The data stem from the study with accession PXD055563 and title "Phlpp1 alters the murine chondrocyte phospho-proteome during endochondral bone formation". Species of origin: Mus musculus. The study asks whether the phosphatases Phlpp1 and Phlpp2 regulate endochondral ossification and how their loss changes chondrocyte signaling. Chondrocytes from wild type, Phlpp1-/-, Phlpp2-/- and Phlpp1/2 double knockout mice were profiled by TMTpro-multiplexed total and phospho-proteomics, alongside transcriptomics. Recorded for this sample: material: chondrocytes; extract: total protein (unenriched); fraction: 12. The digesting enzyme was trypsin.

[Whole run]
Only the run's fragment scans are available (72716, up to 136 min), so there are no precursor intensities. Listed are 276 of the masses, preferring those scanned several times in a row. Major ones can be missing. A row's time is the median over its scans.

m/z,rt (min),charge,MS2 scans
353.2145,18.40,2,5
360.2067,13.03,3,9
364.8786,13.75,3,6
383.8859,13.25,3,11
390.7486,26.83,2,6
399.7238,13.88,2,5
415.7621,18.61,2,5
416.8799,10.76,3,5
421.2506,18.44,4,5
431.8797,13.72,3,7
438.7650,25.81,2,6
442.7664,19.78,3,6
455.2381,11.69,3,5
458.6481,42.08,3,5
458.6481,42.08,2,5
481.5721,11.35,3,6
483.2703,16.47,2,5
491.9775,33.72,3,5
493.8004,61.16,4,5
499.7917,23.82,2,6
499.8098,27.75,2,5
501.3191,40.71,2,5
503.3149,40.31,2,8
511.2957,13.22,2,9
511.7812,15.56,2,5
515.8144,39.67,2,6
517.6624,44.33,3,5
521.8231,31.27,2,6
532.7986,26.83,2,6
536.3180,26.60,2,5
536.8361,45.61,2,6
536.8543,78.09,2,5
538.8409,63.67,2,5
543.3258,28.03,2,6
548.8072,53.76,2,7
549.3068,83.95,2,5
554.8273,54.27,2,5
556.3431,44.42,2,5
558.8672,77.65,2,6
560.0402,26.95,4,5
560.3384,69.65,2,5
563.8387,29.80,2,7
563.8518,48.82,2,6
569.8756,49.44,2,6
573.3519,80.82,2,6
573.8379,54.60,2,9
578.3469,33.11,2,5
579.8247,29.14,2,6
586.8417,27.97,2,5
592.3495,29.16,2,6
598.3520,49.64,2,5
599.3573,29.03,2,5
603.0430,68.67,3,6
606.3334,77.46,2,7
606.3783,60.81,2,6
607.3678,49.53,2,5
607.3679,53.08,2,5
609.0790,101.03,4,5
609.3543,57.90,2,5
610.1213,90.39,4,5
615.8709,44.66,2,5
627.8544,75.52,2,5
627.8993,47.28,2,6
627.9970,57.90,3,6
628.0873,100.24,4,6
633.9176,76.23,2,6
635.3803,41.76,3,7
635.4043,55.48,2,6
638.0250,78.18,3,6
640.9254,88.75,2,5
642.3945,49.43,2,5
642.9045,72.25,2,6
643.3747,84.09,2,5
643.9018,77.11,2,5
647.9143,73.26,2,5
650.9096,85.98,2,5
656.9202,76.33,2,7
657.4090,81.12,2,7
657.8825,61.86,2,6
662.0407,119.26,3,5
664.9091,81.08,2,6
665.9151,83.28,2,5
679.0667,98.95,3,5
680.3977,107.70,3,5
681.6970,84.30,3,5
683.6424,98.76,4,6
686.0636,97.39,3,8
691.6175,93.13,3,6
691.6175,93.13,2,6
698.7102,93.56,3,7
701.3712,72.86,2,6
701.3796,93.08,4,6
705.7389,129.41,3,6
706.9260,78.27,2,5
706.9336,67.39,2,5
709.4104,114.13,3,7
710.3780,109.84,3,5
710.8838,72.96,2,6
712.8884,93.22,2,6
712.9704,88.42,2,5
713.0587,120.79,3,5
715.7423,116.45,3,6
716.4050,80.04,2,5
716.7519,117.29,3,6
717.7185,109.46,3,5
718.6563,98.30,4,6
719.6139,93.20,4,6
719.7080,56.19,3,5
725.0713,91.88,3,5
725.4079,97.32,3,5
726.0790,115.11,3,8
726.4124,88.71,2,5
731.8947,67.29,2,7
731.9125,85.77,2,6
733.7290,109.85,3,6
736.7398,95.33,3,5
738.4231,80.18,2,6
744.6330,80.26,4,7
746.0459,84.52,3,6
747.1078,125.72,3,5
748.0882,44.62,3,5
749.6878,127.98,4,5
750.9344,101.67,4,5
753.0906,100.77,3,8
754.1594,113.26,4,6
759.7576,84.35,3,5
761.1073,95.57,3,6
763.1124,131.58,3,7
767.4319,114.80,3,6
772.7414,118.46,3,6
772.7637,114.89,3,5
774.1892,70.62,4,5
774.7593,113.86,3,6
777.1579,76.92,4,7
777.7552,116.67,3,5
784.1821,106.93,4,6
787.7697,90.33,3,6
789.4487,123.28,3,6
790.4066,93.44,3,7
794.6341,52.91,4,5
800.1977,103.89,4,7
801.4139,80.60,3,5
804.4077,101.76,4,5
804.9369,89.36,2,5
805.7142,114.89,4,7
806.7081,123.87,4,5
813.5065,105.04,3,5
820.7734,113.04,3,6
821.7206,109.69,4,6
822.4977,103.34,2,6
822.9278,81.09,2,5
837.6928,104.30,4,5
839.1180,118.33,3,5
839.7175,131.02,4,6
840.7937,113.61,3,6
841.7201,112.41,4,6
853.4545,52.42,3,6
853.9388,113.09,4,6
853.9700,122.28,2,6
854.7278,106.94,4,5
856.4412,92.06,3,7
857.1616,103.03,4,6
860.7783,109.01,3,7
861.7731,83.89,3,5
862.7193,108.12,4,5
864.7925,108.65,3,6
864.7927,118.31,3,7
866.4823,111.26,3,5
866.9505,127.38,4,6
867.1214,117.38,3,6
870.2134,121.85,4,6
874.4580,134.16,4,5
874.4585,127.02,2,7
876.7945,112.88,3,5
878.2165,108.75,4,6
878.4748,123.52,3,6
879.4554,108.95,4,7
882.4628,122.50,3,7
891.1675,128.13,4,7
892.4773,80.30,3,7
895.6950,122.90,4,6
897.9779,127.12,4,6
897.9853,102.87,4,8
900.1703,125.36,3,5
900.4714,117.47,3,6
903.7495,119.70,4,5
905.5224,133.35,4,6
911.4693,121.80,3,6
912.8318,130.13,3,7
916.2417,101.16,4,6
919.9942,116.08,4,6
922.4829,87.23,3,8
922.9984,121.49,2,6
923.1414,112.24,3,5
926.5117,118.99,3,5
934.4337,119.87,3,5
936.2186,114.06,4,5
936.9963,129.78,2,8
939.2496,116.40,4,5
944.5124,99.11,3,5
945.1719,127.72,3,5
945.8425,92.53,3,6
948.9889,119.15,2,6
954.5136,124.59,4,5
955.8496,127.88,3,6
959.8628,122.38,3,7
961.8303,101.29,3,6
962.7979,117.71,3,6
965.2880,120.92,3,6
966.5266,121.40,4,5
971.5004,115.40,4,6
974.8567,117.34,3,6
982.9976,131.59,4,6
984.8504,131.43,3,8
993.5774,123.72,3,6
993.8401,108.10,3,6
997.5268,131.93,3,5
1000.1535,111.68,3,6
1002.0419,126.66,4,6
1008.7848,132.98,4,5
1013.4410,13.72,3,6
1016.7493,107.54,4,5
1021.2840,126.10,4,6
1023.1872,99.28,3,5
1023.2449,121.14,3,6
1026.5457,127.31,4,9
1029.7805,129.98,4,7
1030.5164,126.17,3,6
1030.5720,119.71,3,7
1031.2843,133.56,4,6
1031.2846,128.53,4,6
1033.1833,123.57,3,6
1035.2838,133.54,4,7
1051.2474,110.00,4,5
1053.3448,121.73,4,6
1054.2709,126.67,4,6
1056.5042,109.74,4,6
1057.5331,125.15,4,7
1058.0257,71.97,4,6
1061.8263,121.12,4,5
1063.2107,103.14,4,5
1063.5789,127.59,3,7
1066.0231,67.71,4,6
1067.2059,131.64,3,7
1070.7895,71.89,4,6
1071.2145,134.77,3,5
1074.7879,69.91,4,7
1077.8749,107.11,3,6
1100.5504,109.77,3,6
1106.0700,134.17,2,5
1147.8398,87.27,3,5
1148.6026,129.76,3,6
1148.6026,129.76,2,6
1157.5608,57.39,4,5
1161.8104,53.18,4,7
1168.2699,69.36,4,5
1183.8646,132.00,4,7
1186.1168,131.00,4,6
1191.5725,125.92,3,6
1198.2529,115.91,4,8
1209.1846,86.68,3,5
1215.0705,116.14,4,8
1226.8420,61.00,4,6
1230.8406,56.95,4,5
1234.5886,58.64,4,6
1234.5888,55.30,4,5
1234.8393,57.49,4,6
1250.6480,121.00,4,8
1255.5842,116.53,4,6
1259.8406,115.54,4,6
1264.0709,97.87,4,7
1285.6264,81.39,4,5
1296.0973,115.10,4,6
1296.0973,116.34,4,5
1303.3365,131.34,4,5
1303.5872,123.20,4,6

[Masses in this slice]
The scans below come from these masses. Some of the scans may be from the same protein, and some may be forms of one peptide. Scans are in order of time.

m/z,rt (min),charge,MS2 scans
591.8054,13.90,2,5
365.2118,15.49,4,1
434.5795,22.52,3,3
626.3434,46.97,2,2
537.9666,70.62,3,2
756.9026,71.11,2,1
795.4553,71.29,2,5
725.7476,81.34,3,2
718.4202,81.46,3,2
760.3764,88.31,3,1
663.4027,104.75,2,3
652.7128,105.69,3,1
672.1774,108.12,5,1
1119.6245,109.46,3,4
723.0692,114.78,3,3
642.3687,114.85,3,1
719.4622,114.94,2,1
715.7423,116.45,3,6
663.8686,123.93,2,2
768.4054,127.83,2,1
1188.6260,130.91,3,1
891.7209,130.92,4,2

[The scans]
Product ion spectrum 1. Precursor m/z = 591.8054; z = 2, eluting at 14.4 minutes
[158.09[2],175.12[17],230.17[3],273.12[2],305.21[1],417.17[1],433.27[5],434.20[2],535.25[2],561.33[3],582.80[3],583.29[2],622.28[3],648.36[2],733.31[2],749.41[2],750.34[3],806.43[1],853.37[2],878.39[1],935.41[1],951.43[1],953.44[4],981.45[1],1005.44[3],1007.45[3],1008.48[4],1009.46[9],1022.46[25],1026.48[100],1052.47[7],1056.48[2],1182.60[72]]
Leading candidate: (tmtpro)-QQSTGSDR
Est. probability: 99%
Assignments:
y1-17: 158.09
y1: 175.12
y2-17: 273.12
cleaved tag: 305.21
y4-17: 417.17
b1: 433.27
y4: 434.20
y5: 535.25
b2: 561.33
prec-18(2+): 582.80
prec-17(2+): 583.29
y6: 622.28
b3: 648.36
y7-17: 733.31
b4: 749.41
y7: 750.34
b5: 806.43
b7: 1008.48
prec: 1182.60

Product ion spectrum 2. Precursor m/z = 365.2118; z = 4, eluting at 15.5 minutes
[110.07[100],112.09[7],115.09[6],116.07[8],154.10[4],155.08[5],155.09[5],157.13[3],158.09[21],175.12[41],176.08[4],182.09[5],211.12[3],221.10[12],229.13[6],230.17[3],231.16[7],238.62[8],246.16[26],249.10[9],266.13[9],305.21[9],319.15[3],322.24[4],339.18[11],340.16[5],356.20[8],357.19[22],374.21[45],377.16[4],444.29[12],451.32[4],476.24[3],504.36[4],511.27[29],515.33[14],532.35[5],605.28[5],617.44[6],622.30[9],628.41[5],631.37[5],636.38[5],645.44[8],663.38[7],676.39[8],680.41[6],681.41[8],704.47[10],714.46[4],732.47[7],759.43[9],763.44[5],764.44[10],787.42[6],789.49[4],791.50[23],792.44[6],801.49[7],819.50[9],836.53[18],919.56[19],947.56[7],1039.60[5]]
Leading candidate: (tmtpro)-RALSSQHQAR
Est. probability: 99%
Assignments:
H immonium: 110.07
R-17 immonium: 112.09
y1-17: 158.09
y1: 175.12
y2-17: 229.13
b1(2+): 231.16
y2: 246.16
internal QH: 266.13
cleaved tag: 305.21
y3-18: 356.20
y3-17: 357.19
y3: 374.21
a2: 504.36
y4: 511.27
b2-17: 515.33
b2: 532.35
a3: 617.44
y5-17: 622.30
b3-17: 628.41
b3: 645.44
a4: 704.47
b4-18: 714.46
b4: 732.47
a5: 791.50
b5-18: 801.49
b5: 819.50
a6: 919.56
b6: 947.56

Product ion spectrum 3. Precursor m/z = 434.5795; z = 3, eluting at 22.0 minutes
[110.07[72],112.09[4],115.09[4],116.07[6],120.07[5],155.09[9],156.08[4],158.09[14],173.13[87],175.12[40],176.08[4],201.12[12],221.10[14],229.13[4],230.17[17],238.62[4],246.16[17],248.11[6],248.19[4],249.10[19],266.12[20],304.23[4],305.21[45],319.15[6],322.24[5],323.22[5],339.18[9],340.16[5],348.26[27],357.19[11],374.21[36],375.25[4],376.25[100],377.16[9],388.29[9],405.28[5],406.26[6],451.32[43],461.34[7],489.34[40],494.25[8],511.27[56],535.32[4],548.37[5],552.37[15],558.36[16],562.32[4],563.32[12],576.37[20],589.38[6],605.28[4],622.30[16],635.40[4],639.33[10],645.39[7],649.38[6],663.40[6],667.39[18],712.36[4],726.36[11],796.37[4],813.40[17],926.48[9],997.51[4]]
Compared with scan 2, this peptide measures about 156.10 Da lighter. Shared peaks include that scan's y1, y2, y3 and y4. Shifted by that mass: that scan's b2 to 376.25 (b1 here), b3 to 489.34 (b2 here), b4 to 576.37 (b3 here), b5 to 663.40 (b4 here).
Leading candidate: (tmtpro)-ALSSQHQAR
Est. probability: 99%
Assignments:
H immonium: 110.07
R-17 immonium: 112.09
y1-17: 158.09
internal LS-28: 173.13
y1: 175.12
internal LS: 201.12
y2-17: 229.13
y2: 246.16
internal QH: 266.12
cleaved tag: 305.21
a1: 348.26
y3-17: 357.19
y3: 374.21
b1: 376.25
a2: 461.34
b2: 489.34
y4-17: 494.25
y4: 511.27
a3: 548.37
b3-18: 558.36
b3: 576.37
y5-17: 622.30
a4: 635.40
y5: 639.33
b4-18: 645.39
b4: 663.40
y6: 726.36
y7-17: 796.37
y7: 813.40
y8: 926.48

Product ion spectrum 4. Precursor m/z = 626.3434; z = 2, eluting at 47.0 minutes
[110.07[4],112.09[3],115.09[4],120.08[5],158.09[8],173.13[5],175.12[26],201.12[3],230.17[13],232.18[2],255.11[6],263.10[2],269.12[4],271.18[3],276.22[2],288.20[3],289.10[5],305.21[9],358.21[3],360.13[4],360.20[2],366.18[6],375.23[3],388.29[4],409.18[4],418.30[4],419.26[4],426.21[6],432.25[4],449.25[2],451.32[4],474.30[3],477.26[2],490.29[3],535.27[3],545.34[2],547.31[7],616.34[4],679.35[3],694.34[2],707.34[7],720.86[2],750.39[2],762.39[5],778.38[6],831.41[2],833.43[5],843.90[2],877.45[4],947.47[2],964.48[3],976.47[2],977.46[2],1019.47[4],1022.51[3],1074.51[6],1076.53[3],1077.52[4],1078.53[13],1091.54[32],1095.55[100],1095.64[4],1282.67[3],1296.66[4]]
Leading candidate: (tmtpro)-NAGC(cam)AVSLR
Est. probability: 99%
Assignments:
R-17 immonium: 112.09
y1-17: 158.09
y1: 175.12
y2-17: 271.18
y2: 288.20
internal AGC(cam): 289.10
cleaved tag: 305.21
y3-17: 358.21
internal AGC(cam)A: 360.13
y3: 375.23
b1: 419.26
y4: 474.30
b2: 490.29
y5: 545.34
b3: 547.31
a4: 679.35
b4: 707.34
a5: 750.39
y7: 762.39
b5: 778.38
y8: 833.43
b6: 877.45
b7: 964.48

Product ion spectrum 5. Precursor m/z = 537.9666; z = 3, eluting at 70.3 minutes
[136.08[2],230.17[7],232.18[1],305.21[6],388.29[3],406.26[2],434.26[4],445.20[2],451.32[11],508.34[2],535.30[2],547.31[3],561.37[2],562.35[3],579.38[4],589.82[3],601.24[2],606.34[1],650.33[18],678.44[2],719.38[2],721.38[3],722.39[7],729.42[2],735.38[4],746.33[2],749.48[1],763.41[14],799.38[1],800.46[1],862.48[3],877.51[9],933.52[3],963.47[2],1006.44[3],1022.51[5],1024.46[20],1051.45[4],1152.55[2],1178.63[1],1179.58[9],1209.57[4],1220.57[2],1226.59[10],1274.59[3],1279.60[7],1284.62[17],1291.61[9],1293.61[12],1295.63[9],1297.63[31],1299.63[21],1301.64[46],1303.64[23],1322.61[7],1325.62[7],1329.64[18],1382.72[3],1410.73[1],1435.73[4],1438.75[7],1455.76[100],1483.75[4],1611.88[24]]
Leading candidate: not identified

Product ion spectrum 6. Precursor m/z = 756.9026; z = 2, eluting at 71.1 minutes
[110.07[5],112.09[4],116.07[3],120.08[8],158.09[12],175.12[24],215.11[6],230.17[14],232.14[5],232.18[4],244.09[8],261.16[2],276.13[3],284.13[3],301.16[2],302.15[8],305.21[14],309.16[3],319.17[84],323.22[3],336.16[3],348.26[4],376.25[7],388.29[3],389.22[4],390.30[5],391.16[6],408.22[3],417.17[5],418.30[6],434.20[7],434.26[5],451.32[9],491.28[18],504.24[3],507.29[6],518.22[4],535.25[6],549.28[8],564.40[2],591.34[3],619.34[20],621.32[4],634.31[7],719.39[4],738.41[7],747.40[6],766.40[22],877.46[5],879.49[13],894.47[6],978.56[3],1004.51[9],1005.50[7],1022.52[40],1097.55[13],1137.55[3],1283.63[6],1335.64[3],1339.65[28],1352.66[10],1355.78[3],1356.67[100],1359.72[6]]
Leading candidate: (tmtpro)-ADQFLVTDSGR
Est. probability: 99%
Assignments:
R-17 immonium: 112.09
F immonium: 120.08
y1-17: 158.09
y1: 175.12
y2-17: 215.11
y2: 232.14
internal DQ: 244.09
internal FL: 261.16
internal QF: 276.13
y3-18: 301.16
y3-17: 302.15
cleaved tag: 305.21
y3: 319.17
a1: 348.26
b1: 376.25
internal QFL: 389.22
internal DQF: 391.16
y4-17: 417.17
y4: 434.20
b2: 491.28
internal DQFL: 504.24
y5-17: 518.22
y5: 535.25
a3: 591.34
b3: 619.34
y6: 634.31
a4: 738.41
y7: 747.40
b4: 766.40
b5: 879.49
y8: 894.47
b6: 978.56
y9-18: 1004.51
y9-17: 1005.50
y9: 1022.52
y10: 1137.55

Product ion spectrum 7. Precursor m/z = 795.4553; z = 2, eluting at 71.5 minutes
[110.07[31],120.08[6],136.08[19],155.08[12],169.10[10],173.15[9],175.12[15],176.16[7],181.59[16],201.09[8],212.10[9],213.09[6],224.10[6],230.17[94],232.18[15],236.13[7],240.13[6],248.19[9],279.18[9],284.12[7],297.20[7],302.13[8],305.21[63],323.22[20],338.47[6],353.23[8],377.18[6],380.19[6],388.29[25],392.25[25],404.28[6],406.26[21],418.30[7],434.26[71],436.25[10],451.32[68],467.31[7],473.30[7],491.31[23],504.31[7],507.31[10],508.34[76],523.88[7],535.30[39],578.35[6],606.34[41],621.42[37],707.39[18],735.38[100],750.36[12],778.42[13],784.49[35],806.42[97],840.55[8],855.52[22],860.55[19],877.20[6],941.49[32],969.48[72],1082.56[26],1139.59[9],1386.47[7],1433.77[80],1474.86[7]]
Leading candidate: (tmtpro)-ETAEAYLGK(tmtpro)
Est. probability: 99%
Assignments:
Y immonium: 136.08
internal AE: 201.09
internal TAE-18: 284.12
internal TAE: 302.13
cleaved tag: 305.21
a1: 406.26
b1: 434.26
y1: 451.32
y2-17: 491.31
a2: 507.31
y2: 508.34
b2: 535.30
a3: 578.35
b3: 606.34
y3: 621.42
a4: 707.39
b4: 735.38
a5: 778.42
y4: 784.49
b5: 806.42
y5: 855.52
a6: 941.49
b6: 969.48
b7: 1082.56
b8: 1139.59

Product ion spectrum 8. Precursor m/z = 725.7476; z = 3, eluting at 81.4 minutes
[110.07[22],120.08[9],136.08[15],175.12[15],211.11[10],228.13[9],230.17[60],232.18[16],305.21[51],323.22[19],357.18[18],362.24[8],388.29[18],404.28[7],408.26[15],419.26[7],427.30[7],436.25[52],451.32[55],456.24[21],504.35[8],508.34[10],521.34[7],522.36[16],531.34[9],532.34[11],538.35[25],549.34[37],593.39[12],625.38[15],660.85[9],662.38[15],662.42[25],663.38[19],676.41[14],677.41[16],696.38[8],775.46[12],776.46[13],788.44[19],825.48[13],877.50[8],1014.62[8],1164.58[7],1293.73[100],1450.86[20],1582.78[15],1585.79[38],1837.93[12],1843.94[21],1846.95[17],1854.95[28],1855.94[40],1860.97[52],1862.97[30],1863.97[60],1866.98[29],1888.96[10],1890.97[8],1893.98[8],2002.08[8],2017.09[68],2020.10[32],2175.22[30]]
Leading candidate: (tmtpro)-MK(tmtpro)ETAEAYLGK(tmtpro) with a sodium ion in place of a proton (+21.982 Da) (unlocalised)
Est. probability: 40%
Alternatives: something unlisted (60%)
Assignments:
Y immonium: 136.08
cleaved tag: 305.21
a1: 408.26
b1: 436.25
y1: 451.32
y2: 508.34
b6(2+): 660.85
b7(2+): 696.38
prec: 2175.22

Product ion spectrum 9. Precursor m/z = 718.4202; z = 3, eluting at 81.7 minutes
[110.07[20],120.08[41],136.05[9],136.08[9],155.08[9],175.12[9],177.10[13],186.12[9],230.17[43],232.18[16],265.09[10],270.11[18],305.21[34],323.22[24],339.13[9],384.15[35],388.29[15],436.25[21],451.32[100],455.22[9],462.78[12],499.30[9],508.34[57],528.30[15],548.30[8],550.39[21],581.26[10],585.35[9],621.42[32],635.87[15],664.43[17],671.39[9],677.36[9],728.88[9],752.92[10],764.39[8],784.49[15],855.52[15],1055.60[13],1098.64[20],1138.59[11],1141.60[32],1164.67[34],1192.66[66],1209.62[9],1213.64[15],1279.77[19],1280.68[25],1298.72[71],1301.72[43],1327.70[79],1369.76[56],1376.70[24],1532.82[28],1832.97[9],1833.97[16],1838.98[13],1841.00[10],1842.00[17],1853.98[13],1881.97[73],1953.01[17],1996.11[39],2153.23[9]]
Against scan 7, this peptide measures about 563.34 Da heavier. Shared peaks include that scan's y1, y2, y3, y4 and y5. Shifted by that mass: scan 7's b2 to 1098.64 (b4 here), b4 to 1298.72 (b6 here), b5 to 1369.76 (b7 here), b6 to 1532.82 (b8 here).
Leading candidate: (tmtpro)-MK(tmtpro)ETAEAYLGK(tmtpro)
Est. probability: 99%
Assignments:
Y immonium: 136.08
cleaved tag: 305.21
b1: 436.25
y1: 451.32
b3(2+): 499.30
y2: 508.34
y7(2+): 528.30
b5(2+): 585.35
y3: 621.42
y4: 784.49
y5: 855.52
y7: 1055.60
b4: 1098.64
b6: 1298.72
b7: 1369.76
b8: 1532.82
prec: 2153.23

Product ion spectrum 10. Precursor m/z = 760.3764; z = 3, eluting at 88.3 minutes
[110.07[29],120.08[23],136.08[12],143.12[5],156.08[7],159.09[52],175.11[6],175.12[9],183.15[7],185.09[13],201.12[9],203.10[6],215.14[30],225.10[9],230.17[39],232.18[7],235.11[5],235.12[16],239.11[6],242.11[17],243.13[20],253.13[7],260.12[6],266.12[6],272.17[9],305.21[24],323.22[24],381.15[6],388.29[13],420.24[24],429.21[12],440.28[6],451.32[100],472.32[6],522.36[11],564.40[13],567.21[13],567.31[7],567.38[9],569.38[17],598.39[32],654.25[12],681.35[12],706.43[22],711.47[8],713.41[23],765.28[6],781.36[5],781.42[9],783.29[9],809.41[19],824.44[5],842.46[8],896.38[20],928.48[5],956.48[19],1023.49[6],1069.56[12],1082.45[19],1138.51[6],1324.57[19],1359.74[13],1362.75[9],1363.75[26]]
Leading candidate: IEWLESHQDADIEDFK(tmtpro)
Est. probability: 99%
Assignments:
H immonium: 110.07
F immonium: 120.08
W immonium: 159.09
a2: 215.14
b2: 243.13
cleaved tag: 305.21
internal HQD: 381.15
b3: 429.21
y1: 451.32
y2: 598.39
y3: 713.41
y4-18: 824.44
y4: 842.46
b8: 1023.49
b9: 1138.51
b11: 1324.57

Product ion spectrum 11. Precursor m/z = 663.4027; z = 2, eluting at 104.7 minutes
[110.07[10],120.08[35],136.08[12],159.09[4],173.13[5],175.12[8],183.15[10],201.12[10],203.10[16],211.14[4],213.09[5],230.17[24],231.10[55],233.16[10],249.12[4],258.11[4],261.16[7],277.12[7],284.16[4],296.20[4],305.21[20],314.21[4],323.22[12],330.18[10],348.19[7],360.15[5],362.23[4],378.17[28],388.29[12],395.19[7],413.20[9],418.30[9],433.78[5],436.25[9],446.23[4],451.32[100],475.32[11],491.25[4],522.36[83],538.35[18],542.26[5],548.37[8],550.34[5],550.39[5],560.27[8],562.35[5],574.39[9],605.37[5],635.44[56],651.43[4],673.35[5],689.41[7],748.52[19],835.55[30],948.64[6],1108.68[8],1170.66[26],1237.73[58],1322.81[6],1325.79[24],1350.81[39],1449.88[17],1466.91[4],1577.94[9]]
Leading candidate: TEFLSLLAK(tmtpro)
Est. probability: 99%
Assignments:
F immonium: 120.08
internal LS-28: 173.13
internal LS: 201.12
a2: 203.10
b2-18: 213.09
b2: 231.10
internal FL-28: 233.16
internal EF-28: 249.12
internal FL: 261.16
internal EF: 277.12
internal LSL-18: 296.20
cleaved tag: 305.21
internal LSL: 314.21
internal FLS-18: 330.18
internal FLS: 348.19
b3-18: 360.15
b3: 378.17
y1: 451.32
b4: 491.25
y2: 522.36
b5-18: 560.27
y3: 635.44
b6-18: 673.35
y4: 748.52
y5: 835.55
y6: 948.64

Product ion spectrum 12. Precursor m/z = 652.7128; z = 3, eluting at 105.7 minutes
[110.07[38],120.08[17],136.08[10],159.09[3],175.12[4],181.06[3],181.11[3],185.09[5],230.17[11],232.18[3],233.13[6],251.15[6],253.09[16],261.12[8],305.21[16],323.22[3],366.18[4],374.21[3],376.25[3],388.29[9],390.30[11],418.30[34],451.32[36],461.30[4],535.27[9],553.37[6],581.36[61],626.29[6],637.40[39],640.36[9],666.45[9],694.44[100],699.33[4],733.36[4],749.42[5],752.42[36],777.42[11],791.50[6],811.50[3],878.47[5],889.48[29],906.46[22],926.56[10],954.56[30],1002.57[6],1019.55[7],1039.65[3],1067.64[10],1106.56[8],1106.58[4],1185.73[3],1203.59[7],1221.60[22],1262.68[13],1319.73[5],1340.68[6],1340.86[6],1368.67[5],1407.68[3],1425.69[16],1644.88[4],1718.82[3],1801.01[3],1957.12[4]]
Leading candidate: (tmtpro)-IYLPYLHDWK(tmtpro)
Est. probability: 99%
Assignments:
H immonium: 110.07
Y immonium: 136.08
W immonium: 159.09
internal PY-28: 233.13
internal LH: 251.15
internal HD: 253.09
internal PY: 261.12
cleaved tag: 305.21
internal LHD: 366.18
internal YLP: 374.21
a1: 390.30
b1: 418.30
y1: 451.32
a2: 553.37
b2: 581.36
internal PYLHD: 626.29
y2: 637.40
a3: 666.45
b3: 694.44
y3: 752.42
b4: 791.50
y4: 889.48
a5: 926.56
b5: 954.56
y5: 1002.57
a6: 1039.65
b6: 1067.64
y7: 1262.68
b8: 1319.73

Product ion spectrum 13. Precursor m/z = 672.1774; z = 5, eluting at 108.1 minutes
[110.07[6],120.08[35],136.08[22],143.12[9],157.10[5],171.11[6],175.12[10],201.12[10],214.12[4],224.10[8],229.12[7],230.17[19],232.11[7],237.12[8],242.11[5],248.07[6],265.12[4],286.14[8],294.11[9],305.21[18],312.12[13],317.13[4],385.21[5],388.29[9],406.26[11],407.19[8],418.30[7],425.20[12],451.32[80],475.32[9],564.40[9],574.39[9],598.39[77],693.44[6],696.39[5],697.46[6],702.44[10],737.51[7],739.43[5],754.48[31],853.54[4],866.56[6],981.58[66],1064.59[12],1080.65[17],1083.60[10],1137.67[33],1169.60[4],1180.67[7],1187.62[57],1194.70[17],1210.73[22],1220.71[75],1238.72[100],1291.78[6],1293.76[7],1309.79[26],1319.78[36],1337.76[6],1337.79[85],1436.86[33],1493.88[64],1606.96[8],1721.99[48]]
Leading candidate: (tmtpro)-K(tmtpro)EDVGTVVGIDLGTTYSC(cam)VGVFK(tmtpro)
Est. probability: 99%
Assignments:
F immonium: 120.08
Y immonium: 136.08
internal GI-28: 143.12
internal VG: 157.10
internal GI: 171.11
internal TV: 201.12
internal ID: 229.12
internal TY-28: 237.12
internal SC(cam): 248.07
internal TY: 265.12
internal GID: 286.14
cleaved tag: 305.21
internal C(cam)VG: 317.13
internal VGID: 385.21
y1: 451.32
y2: 598.39
y3: 697.46
b1: 737.51
y4: 754.48
y5: 853.54
b2: 866.56
b3: 981.58
b4: 1080.65
b5: 1137.67
a6: 1210.73
b6-18: 1220.71
b6: 1238.72
a7: 1309.79
b7-18: 1319.78
b7: 1337.79
b8: 1436.86
b9: 1493.88
b10: 1606.96
b11: 1721.99

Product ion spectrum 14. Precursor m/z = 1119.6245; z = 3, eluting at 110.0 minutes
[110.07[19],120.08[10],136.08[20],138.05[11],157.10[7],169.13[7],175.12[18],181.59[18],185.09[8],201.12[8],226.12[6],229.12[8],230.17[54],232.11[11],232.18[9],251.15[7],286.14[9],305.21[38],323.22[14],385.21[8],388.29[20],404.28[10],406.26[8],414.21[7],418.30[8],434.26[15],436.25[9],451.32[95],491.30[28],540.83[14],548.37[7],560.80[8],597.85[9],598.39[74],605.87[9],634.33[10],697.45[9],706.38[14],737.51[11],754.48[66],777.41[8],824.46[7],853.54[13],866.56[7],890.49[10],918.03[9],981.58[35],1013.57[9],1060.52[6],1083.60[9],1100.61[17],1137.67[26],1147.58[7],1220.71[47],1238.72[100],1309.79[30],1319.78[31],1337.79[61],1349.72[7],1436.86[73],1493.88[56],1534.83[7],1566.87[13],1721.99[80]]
Same neutral mass as scan 13, in a different charge state, but 2 min later. The peaks in common include that scan's b8, b9, b11, y1, y2, y3, y4 and y5.
Leading candidate: (tmtpro)-K(tmtpro)EDVGTVVGIDLGTTYSC(cam)VGVFK(tmtpro)
Est. probability: 99%
Assignments:
F immonium: 120.08
Y immonium: 136.08
internal VG: 157.10
internal TV: 201.12
internal ID: 229.12
internal GID: 286.14
cleaved tag: 305.21
internal VGID: 385.21
y1: 451.32
b3(2+): 491.30
b4(2+): 540.83
y2: 598.39
y3: 697.45
b1: 737.51
y4: 754.48
y5: 853.54
b2: 866.56
b12(2+): 918.03
b3: 981.58
y6: 1013.57
y7: 1100.61
b5: 1137.67
b6-18: 1220.71
b6: 1238.72
a7: 1309.79
b7-18: 1319.78
b7: 1337.79
b8: 1436.86
b9: 1493.88
b11: 1721.99

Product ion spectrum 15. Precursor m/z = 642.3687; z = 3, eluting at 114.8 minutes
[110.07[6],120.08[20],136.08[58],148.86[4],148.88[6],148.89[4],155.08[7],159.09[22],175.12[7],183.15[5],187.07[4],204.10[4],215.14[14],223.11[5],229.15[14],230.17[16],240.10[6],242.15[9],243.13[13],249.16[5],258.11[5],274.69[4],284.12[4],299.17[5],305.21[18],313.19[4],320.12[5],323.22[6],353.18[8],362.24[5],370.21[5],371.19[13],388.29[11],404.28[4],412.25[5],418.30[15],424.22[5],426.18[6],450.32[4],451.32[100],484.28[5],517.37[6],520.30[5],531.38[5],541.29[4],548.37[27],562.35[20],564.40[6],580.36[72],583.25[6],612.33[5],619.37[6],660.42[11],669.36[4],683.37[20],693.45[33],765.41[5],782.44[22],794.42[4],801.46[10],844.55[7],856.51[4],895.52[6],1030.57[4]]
Leading candidate: LEQLQAVLSSYLEK(tmtpro)
Est. probability: 99%
Assignments:
Y immonium: 136.08
a2: 215.14
internal EQ-18: 240.10
internal QL: 242.15
b2: 243.13
internal EQ: 258.11
internal QAV: 299.17
cleaved tag: 305.21
internal LQA: 313.19
b3-18: 353.18
internal QLQ: 370.21
b3: 371.19
internal LQAV: 412.25
y1: 451.32
b4: 484.28
y2-18: 562.35
y2: 580.36
b5: 612.33
b6: 683.37
y3: 693.45
b7-17: 765.41
b7: 782.44
y4: 856.51
b8: 895.52
y6: 1030.57

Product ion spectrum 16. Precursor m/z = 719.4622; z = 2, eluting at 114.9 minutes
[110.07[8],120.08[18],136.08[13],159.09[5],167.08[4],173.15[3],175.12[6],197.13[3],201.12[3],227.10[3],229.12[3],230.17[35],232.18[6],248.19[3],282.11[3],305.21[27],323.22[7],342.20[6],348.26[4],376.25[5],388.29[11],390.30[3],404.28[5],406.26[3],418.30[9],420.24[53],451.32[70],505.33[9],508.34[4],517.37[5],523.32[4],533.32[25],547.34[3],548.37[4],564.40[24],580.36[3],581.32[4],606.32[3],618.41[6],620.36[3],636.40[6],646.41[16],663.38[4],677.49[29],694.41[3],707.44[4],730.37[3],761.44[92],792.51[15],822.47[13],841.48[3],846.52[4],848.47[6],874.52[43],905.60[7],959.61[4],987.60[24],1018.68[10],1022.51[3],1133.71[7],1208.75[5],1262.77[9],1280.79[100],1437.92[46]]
Leading candidate: (tmtpro)-DIIDIIK(tmtpro)
Est. probability: 25%
Alternatives: (tmtpro)-DILDLLK(tmtpro) (25%); (tmtpro)-DLLDLIK(tmtpro) (25%); (tmtpro)-DLLDIIK(tmtpro) (10%)
Assignments, taking the likeliest candidate:
internal ID-28: 201.12
internal ID: 229.12
cleaved tag: 305.21
internal IID: 342.20
b1: 420.24
y1: 451.32
a2: 505.33
b2: 533.32
y2: 564.40
a3: 618.41
b3: 646.41
y3: 677.49
b4: 761.44
y4: 792.51
a5: 846.52
b5: 874.52
y5: 905.60
a6: 959.61
b6: 987.60
y6: 1018.68
prec: 1437.92

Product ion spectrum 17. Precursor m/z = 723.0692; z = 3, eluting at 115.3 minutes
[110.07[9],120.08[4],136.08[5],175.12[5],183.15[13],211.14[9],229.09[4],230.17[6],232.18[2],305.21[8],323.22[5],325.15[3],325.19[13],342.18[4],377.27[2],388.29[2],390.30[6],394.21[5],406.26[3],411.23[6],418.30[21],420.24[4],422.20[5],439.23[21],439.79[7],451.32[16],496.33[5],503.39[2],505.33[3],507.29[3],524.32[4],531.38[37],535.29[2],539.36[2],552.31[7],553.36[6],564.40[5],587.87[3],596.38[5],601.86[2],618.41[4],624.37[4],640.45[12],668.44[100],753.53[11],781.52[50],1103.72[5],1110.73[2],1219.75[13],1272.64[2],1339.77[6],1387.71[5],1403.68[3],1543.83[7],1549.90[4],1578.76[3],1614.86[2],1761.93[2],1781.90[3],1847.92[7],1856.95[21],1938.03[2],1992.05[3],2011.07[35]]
Leading candidate: (tmtpro)-TFAPEEISAMVLTK(tmtpro), carrying a sodium ion in place of a proton (+21.982 Da) at an undetermined site
Est. probability: 40%
Alternatives: something unlisted (60%)
Assignments:
F immonium: 120.08
cleaved tag: 305.21
b1: 406.26
y1: 451.32
b3: 624.37
b9: 1272.64
b10: 1403.68
y11: 1543.83
y12: 1614.86
y13: 1761.93

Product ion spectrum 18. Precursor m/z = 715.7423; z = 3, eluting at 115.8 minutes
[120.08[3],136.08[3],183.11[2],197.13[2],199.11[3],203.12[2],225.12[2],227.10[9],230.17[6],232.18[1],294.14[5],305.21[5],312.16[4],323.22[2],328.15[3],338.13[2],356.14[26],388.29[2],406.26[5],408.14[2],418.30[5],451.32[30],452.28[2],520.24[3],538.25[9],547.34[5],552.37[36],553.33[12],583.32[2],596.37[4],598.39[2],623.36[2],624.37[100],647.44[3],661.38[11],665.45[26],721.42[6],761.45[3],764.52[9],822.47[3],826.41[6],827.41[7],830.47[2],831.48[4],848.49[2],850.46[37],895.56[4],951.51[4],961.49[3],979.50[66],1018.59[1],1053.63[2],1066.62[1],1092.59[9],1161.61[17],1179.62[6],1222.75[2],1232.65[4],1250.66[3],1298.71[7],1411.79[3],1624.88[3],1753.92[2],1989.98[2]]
Leading candidate: (tmtpro)-TFAPEEISAMVLTK(tmtpro)
Est. probability: 99%
Assignments:
F immonium: 120.08
internal PE-28: 199.11
internal PE: 227.10
cleaved tag: 305.21
internal PEE-18: 338.13
internal PEE: 356.14
b1: 406.26
y1: 451.32
y2: 552.37
b2: 553.33
a3: 596.37
b3: 624.37
y3-18: 647.44
y3: 665.45
b4: 721.42
y4: 764.52
a5: 822.47
b5: 850.46
y5: 895.56
a6: 951.51
b6-18: 961.49
b6: 979.50
y7: 1053.63
b7: 1092.59
b8-18: 1161.61
b8: 1179.62
b9-18: 1232.65
b9: 1250.66

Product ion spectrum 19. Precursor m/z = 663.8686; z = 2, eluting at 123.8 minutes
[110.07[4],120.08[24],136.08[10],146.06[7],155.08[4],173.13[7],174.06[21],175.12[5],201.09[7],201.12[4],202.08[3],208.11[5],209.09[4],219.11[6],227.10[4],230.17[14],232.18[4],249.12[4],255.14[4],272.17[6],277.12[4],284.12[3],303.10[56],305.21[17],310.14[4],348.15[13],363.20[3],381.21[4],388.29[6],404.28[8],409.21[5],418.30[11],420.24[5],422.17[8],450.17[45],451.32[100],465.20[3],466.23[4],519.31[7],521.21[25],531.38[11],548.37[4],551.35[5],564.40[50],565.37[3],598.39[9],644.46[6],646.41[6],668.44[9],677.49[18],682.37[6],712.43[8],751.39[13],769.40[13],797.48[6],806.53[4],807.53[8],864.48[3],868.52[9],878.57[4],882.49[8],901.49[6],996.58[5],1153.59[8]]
Leading candidate: (ac)-MEFAELIK(tmtpro)
Est. probability: 99%
Assignments:
F immonium: 120.08
a1: 146.06
b1: 174.06
internal AE: 201.09
internal FA: 219.11
internal EF-28: 249.12
internal EF: 277.12
b2: 303.10
cleaved tag: 305.21
internal EFA: 348.15
a3: 422.17
b3: 450.17
y1: 451.32
b4: 521.21
y2: 564.40
y3: 677.49
y4: 806.53
Likely interfering peptide: (tmtpro)-DVYSILQAEGILLPR [z=3] - y1 175.12, y2 272.17, b2 519.31, y6 668.44, b3 682.37, b4 769.40, y7 797.48, y8 868.52, b5 882.49, y9 996.58

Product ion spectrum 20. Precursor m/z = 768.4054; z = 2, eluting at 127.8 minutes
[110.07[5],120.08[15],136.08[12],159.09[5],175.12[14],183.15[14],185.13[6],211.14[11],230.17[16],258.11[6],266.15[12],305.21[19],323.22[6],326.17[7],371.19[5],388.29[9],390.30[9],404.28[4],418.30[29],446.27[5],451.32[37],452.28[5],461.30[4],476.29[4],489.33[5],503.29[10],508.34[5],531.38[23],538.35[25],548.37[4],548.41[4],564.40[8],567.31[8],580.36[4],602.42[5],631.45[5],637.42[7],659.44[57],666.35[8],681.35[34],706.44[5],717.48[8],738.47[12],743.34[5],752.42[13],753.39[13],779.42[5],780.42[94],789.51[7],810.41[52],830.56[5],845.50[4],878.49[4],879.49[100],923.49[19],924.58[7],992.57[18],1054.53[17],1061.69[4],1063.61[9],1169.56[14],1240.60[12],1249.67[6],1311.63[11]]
Leading candidate: unknown
A peptide near this m/z would explain some peaks: (tmtpro)-FDGGVVIAADMLGSYGSLAR [z=3] - y1 175.12, y4 446.27, y5 503.29, b2 567.31, y6 666.35, b4 681.35, y7 753.39, b5 780.42, y8 810.41, b6 879.49, y9 923.49, b7 992.57, y10 1054.53, b8 1063.61, y11 1169.56, y12 1240.60, b10 1249.67, y13 1311.63

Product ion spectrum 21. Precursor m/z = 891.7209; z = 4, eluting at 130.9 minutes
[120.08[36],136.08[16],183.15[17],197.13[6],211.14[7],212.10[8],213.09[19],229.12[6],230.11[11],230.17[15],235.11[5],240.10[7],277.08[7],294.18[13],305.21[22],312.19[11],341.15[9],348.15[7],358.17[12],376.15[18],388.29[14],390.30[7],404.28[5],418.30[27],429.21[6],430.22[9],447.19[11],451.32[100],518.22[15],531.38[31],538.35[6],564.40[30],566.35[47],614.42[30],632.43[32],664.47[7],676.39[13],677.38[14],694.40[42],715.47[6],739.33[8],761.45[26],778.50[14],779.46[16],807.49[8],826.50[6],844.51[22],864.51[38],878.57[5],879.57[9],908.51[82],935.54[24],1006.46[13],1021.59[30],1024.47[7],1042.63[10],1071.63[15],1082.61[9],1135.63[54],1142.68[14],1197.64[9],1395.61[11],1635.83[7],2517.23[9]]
Leading candidate: (tmtpro)-LLTM(ox)EINPDYAAITQQMLDFAGLQDK(tmtpro)
Est. probability: 99%
Assignments:
F immonium: 120.08
Y immonium: 136.08
internal NP: 212.10
internal PD: 213.09
internal LD: 229.12
internal TQ: 230.11
internal YA: 235.11
internal M(ox)E: 277.08
cleaved tag: 305.21
internal TQQ: 358.17
internal PDY: 376.15
a1: 390.30
b1: 418.30
internal PDYA: 447.19
y1: 451.32
internal PDYAA: 518.22
b2: 531.38
y2: 566.35
b3-18: 614.42
b3: 632.43
y3-18: 676.39
y3-17: 677.38
y3: 694.40
b4-64: 715.47
b4-18: 761.45
b4: 779.46
y4: 807.49
b5-64: 844.51
y5: 864.51
b5: 908.51
y6: 935.54
b6: 1021.59
b7-64: 1071.63
y7: 1082.61
b7: 1135.63
y8: 1197.64
b12-17: 1635.83

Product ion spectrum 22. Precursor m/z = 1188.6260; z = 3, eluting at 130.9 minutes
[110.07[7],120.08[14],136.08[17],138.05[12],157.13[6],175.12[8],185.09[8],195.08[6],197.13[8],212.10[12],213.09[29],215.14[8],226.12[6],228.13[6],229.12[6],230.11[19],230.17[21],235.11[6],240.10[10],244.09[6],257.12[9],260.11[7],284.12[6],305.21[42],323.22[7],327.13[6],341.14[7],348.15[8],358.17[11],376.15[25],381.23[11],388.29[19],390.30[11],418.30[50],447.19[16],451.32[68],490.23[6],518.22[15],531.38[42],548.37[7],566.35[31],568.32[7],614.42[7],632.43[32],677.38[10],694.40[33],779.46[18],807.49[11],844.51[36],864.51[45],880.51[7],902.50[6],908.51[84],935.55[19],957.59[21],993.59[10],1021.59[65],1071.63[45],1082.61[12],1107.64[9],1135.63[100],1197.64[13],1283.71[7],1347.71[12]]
The same neutral mass as scan 21, in a different charge state and at about the same time. Shared peaks include scan 21's y1, y2, y3, y4, y5, y6, y7 and y8.
Leading candidate: (tmtpro)-LLTM(ox)EINPDYAAITQQMLDFAGLQDK(tmtpro)
Est. probability: 99%
Assignments:
F immonium: 120.08
Y immonium: 136.08
internal PD-28: 185.09
internal LT-18: 197.13
internal NP: 212.10
internal PD: 213.09
internal LT: 215.14
internal IN: 228.13
internal LD: 229.12
internal TQ: 230.11
internal YA: 235.11
internal QD: 244.09
internal QQ: 257.12
internal QM: 260.11
cleaved tag: 305.21
internal NPD: 327.13
internal TQQ: 358.17
internal PDY: 376.15
a1: 390.30
b1: 418.30
internal PDYA: 447.19
y1: 451.32
internal PDYAA: 518.22
b2: 531.38
y2: 566.35
b3-18: 614.42
b3: 632.43
y3-17: 677.38
y3: 694.40
b4: 779.46
y4: 807.49
b5-64: 844.51
y5: 864.51
a5: 880.51
b5: 908.51
y6: 935.55
b6-64: 957.59
a6: 993.59
b6: 1021.59
b7-64: 1071.63
y7: 1082.61
a7: 1107.64
b7: 1135.63
y8: 1197.64
b9-64: 1283.71
b9: 1347.71

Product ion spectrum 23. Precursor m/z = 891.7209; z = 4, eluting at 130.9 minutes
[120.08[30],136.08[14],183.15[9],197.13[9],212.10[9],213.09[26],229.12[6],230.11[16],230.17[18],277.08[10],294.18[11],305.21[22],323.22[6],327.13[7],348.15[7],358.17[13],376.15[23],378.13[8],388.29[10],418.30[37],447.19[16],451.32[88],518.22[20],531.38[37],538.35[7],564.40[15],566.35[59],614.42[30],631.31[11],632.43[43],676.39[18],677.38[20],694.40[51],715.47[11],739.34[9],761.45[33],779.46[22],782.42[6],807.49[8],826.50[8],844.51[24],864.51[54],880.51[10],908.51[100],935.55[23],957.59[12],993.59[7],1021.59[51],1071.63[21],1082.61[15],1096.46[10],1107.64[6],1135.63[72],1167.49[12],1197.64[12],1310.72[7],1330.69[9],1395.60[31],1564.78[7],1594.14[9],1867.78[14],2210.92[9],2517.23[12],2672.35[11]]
Same precursor as scan 21 and at about the same time. Recurring here: scan 21's y1, y2, y3, y4, y5, y6, y7 and y8.
Leading candidate: (tmtpro)-LLTM(ox)EINPDYAAITQQMLDFAGLQDK(tmtpro)
Est. probability: 99%
Assignments:
F immonium: 120.08
Y immonium: 136.08
internal NP: 212.10
internal PD: 213.09
internal LD: 229.12
internal TQ: 230.11
internal M(ox)E: 277.08
cleaved tag: 305.21
internal NPD: 327.13
internal TQQ: 358.17
internal PDY: 376.15
internal TM(ox)E: 378.13
b1: 418.30
internal PDYA: 447.19
y1: 451.32
internal PDYAA: 518.22
b2: 531.38
y2: 566.35
b3-18: 614.42
internal PDYAAI: 631.31
b3: 632.43
y3-18: 676.39
y3-17: 677.38
y3: 694.40
b4-64: 715.47
b4-18: 761.45
b4: 779.46
y4: 807.49
b5-64: 844.51
y5: 864.51
a5: 880.51
b5: 908.51
y6: 935.55
b6-64: 957.59
a6: 993.59
b6: 1021.59
b7-64: 1071.63
y7: 1082.61
a7: 1107.64
b7: 1135.63
y8: 1197.64
y9: 1310.72
b9-17: 1330.69
b11-17: 1564.78

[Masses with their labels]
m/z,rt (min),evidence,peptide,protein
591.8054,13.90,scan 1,(tmtpro)-QQSTGSDR,Myo1e
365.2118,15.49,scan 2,(tmtpro)-RALSSQHQAR,Hspa5
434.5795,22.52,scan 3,(tmtpro)-ALSSQHQAR,Hspa5
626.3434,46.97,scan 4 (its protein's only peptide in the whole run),(tmtpro)-NAGC(cam)AVSLR,Synj2bp (rests on one peptide)
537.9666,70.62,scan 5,not assigned,-
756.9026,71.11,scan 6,(tmtpro)-ADQFLVTDSGR,Nol11
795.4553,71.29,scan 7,(tmtpro)-ETAEAYLGK(tmtpro),Hspa5
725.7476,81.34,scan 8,"(tmtpro)-MK(tmtpro)ETAEAYLGK(tmtpro) and a sodium ion in place of a proton (+21.982 Da), position not fixed by the fragments (only a guess)","Hspa5, if the peptide is right"
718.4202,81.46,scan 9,(tmtpro)-MK(tmtpro)ETAEAYLGK(tmtpro),Hspa5
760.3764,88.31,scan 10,IEWLESHQDADIEDFK(tmtpro),Hspa5
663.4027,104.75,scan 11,TEFLSLLAK(tmtpro),Myo1e
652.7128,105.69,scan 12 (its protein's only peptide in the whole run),(tmtpro)-IYLPYLHDWK(tmtpro),Tsg101 (rests on one peptide)
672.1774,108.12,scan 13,(tmtpro)-K(tmtpro)EDVGTVVGIDLGTTYSC(cam)VGVFK(tmtpro),Hspa5
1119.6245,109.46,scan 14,(tmtpro)-K(tmtpro)EDVGTVVGIDLGTTYSC(cam)VGVFK(tmtpro),Hspa5
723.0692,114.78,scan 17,"(tmtpro)-TFAPEEISAMVLTK(tmtpro) and a sodium ion in place of a proton (+21.982 Da), position not fixed by the fragments (only a guess)","Hspa5, if the peptide is right"
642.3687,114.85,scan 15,LEQLQAVLSSYLEK(tmtpro),Wdr18
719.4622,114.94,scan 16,(tmtpro)-DIIDIIK(tmtpro) (I or L uncertain),Myo1e (or a close relative)
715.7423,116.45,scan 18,(tmtpro)-TFAPEEISAMVLTK(tmtpro),Hspa5
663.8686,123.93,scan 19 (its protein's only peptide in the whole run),(ac)-MEFAELIK(tmtpro),Mtmr9 (rests on one peptide)
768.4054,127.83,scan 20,not assigned,-
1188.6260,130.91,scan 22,(tmtpro)-LLTM(ox)EINPDYAAITQQMLDFAGLQDK(tmtpro),Comt
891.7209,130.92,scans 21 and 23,(tmtpro)-LLTM(ox)EINPDYAAITQQMLDFAGLQDK(tmtpro),Comt

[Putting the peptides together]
- Scans 1, 11 and 16: 3 peptides of Unconventional myosin-Ie (Myo1e, E9Q634). These scans cover residues 851-859, 999-1006 and 1075-1081 of its 1107 residues. 1 of the peptides could also come from a close relative.
- Scans 2, 3, 7, 9, 10, 13, 14 and 18: 7 peptides of Endoplasmic reticulum chaperone BiP (Hspa5, P20029). These scans cover residues 25-47, 140-164, 298-307 and 603-618 of its 655 residues. Scans 8 and 17 may belong here too.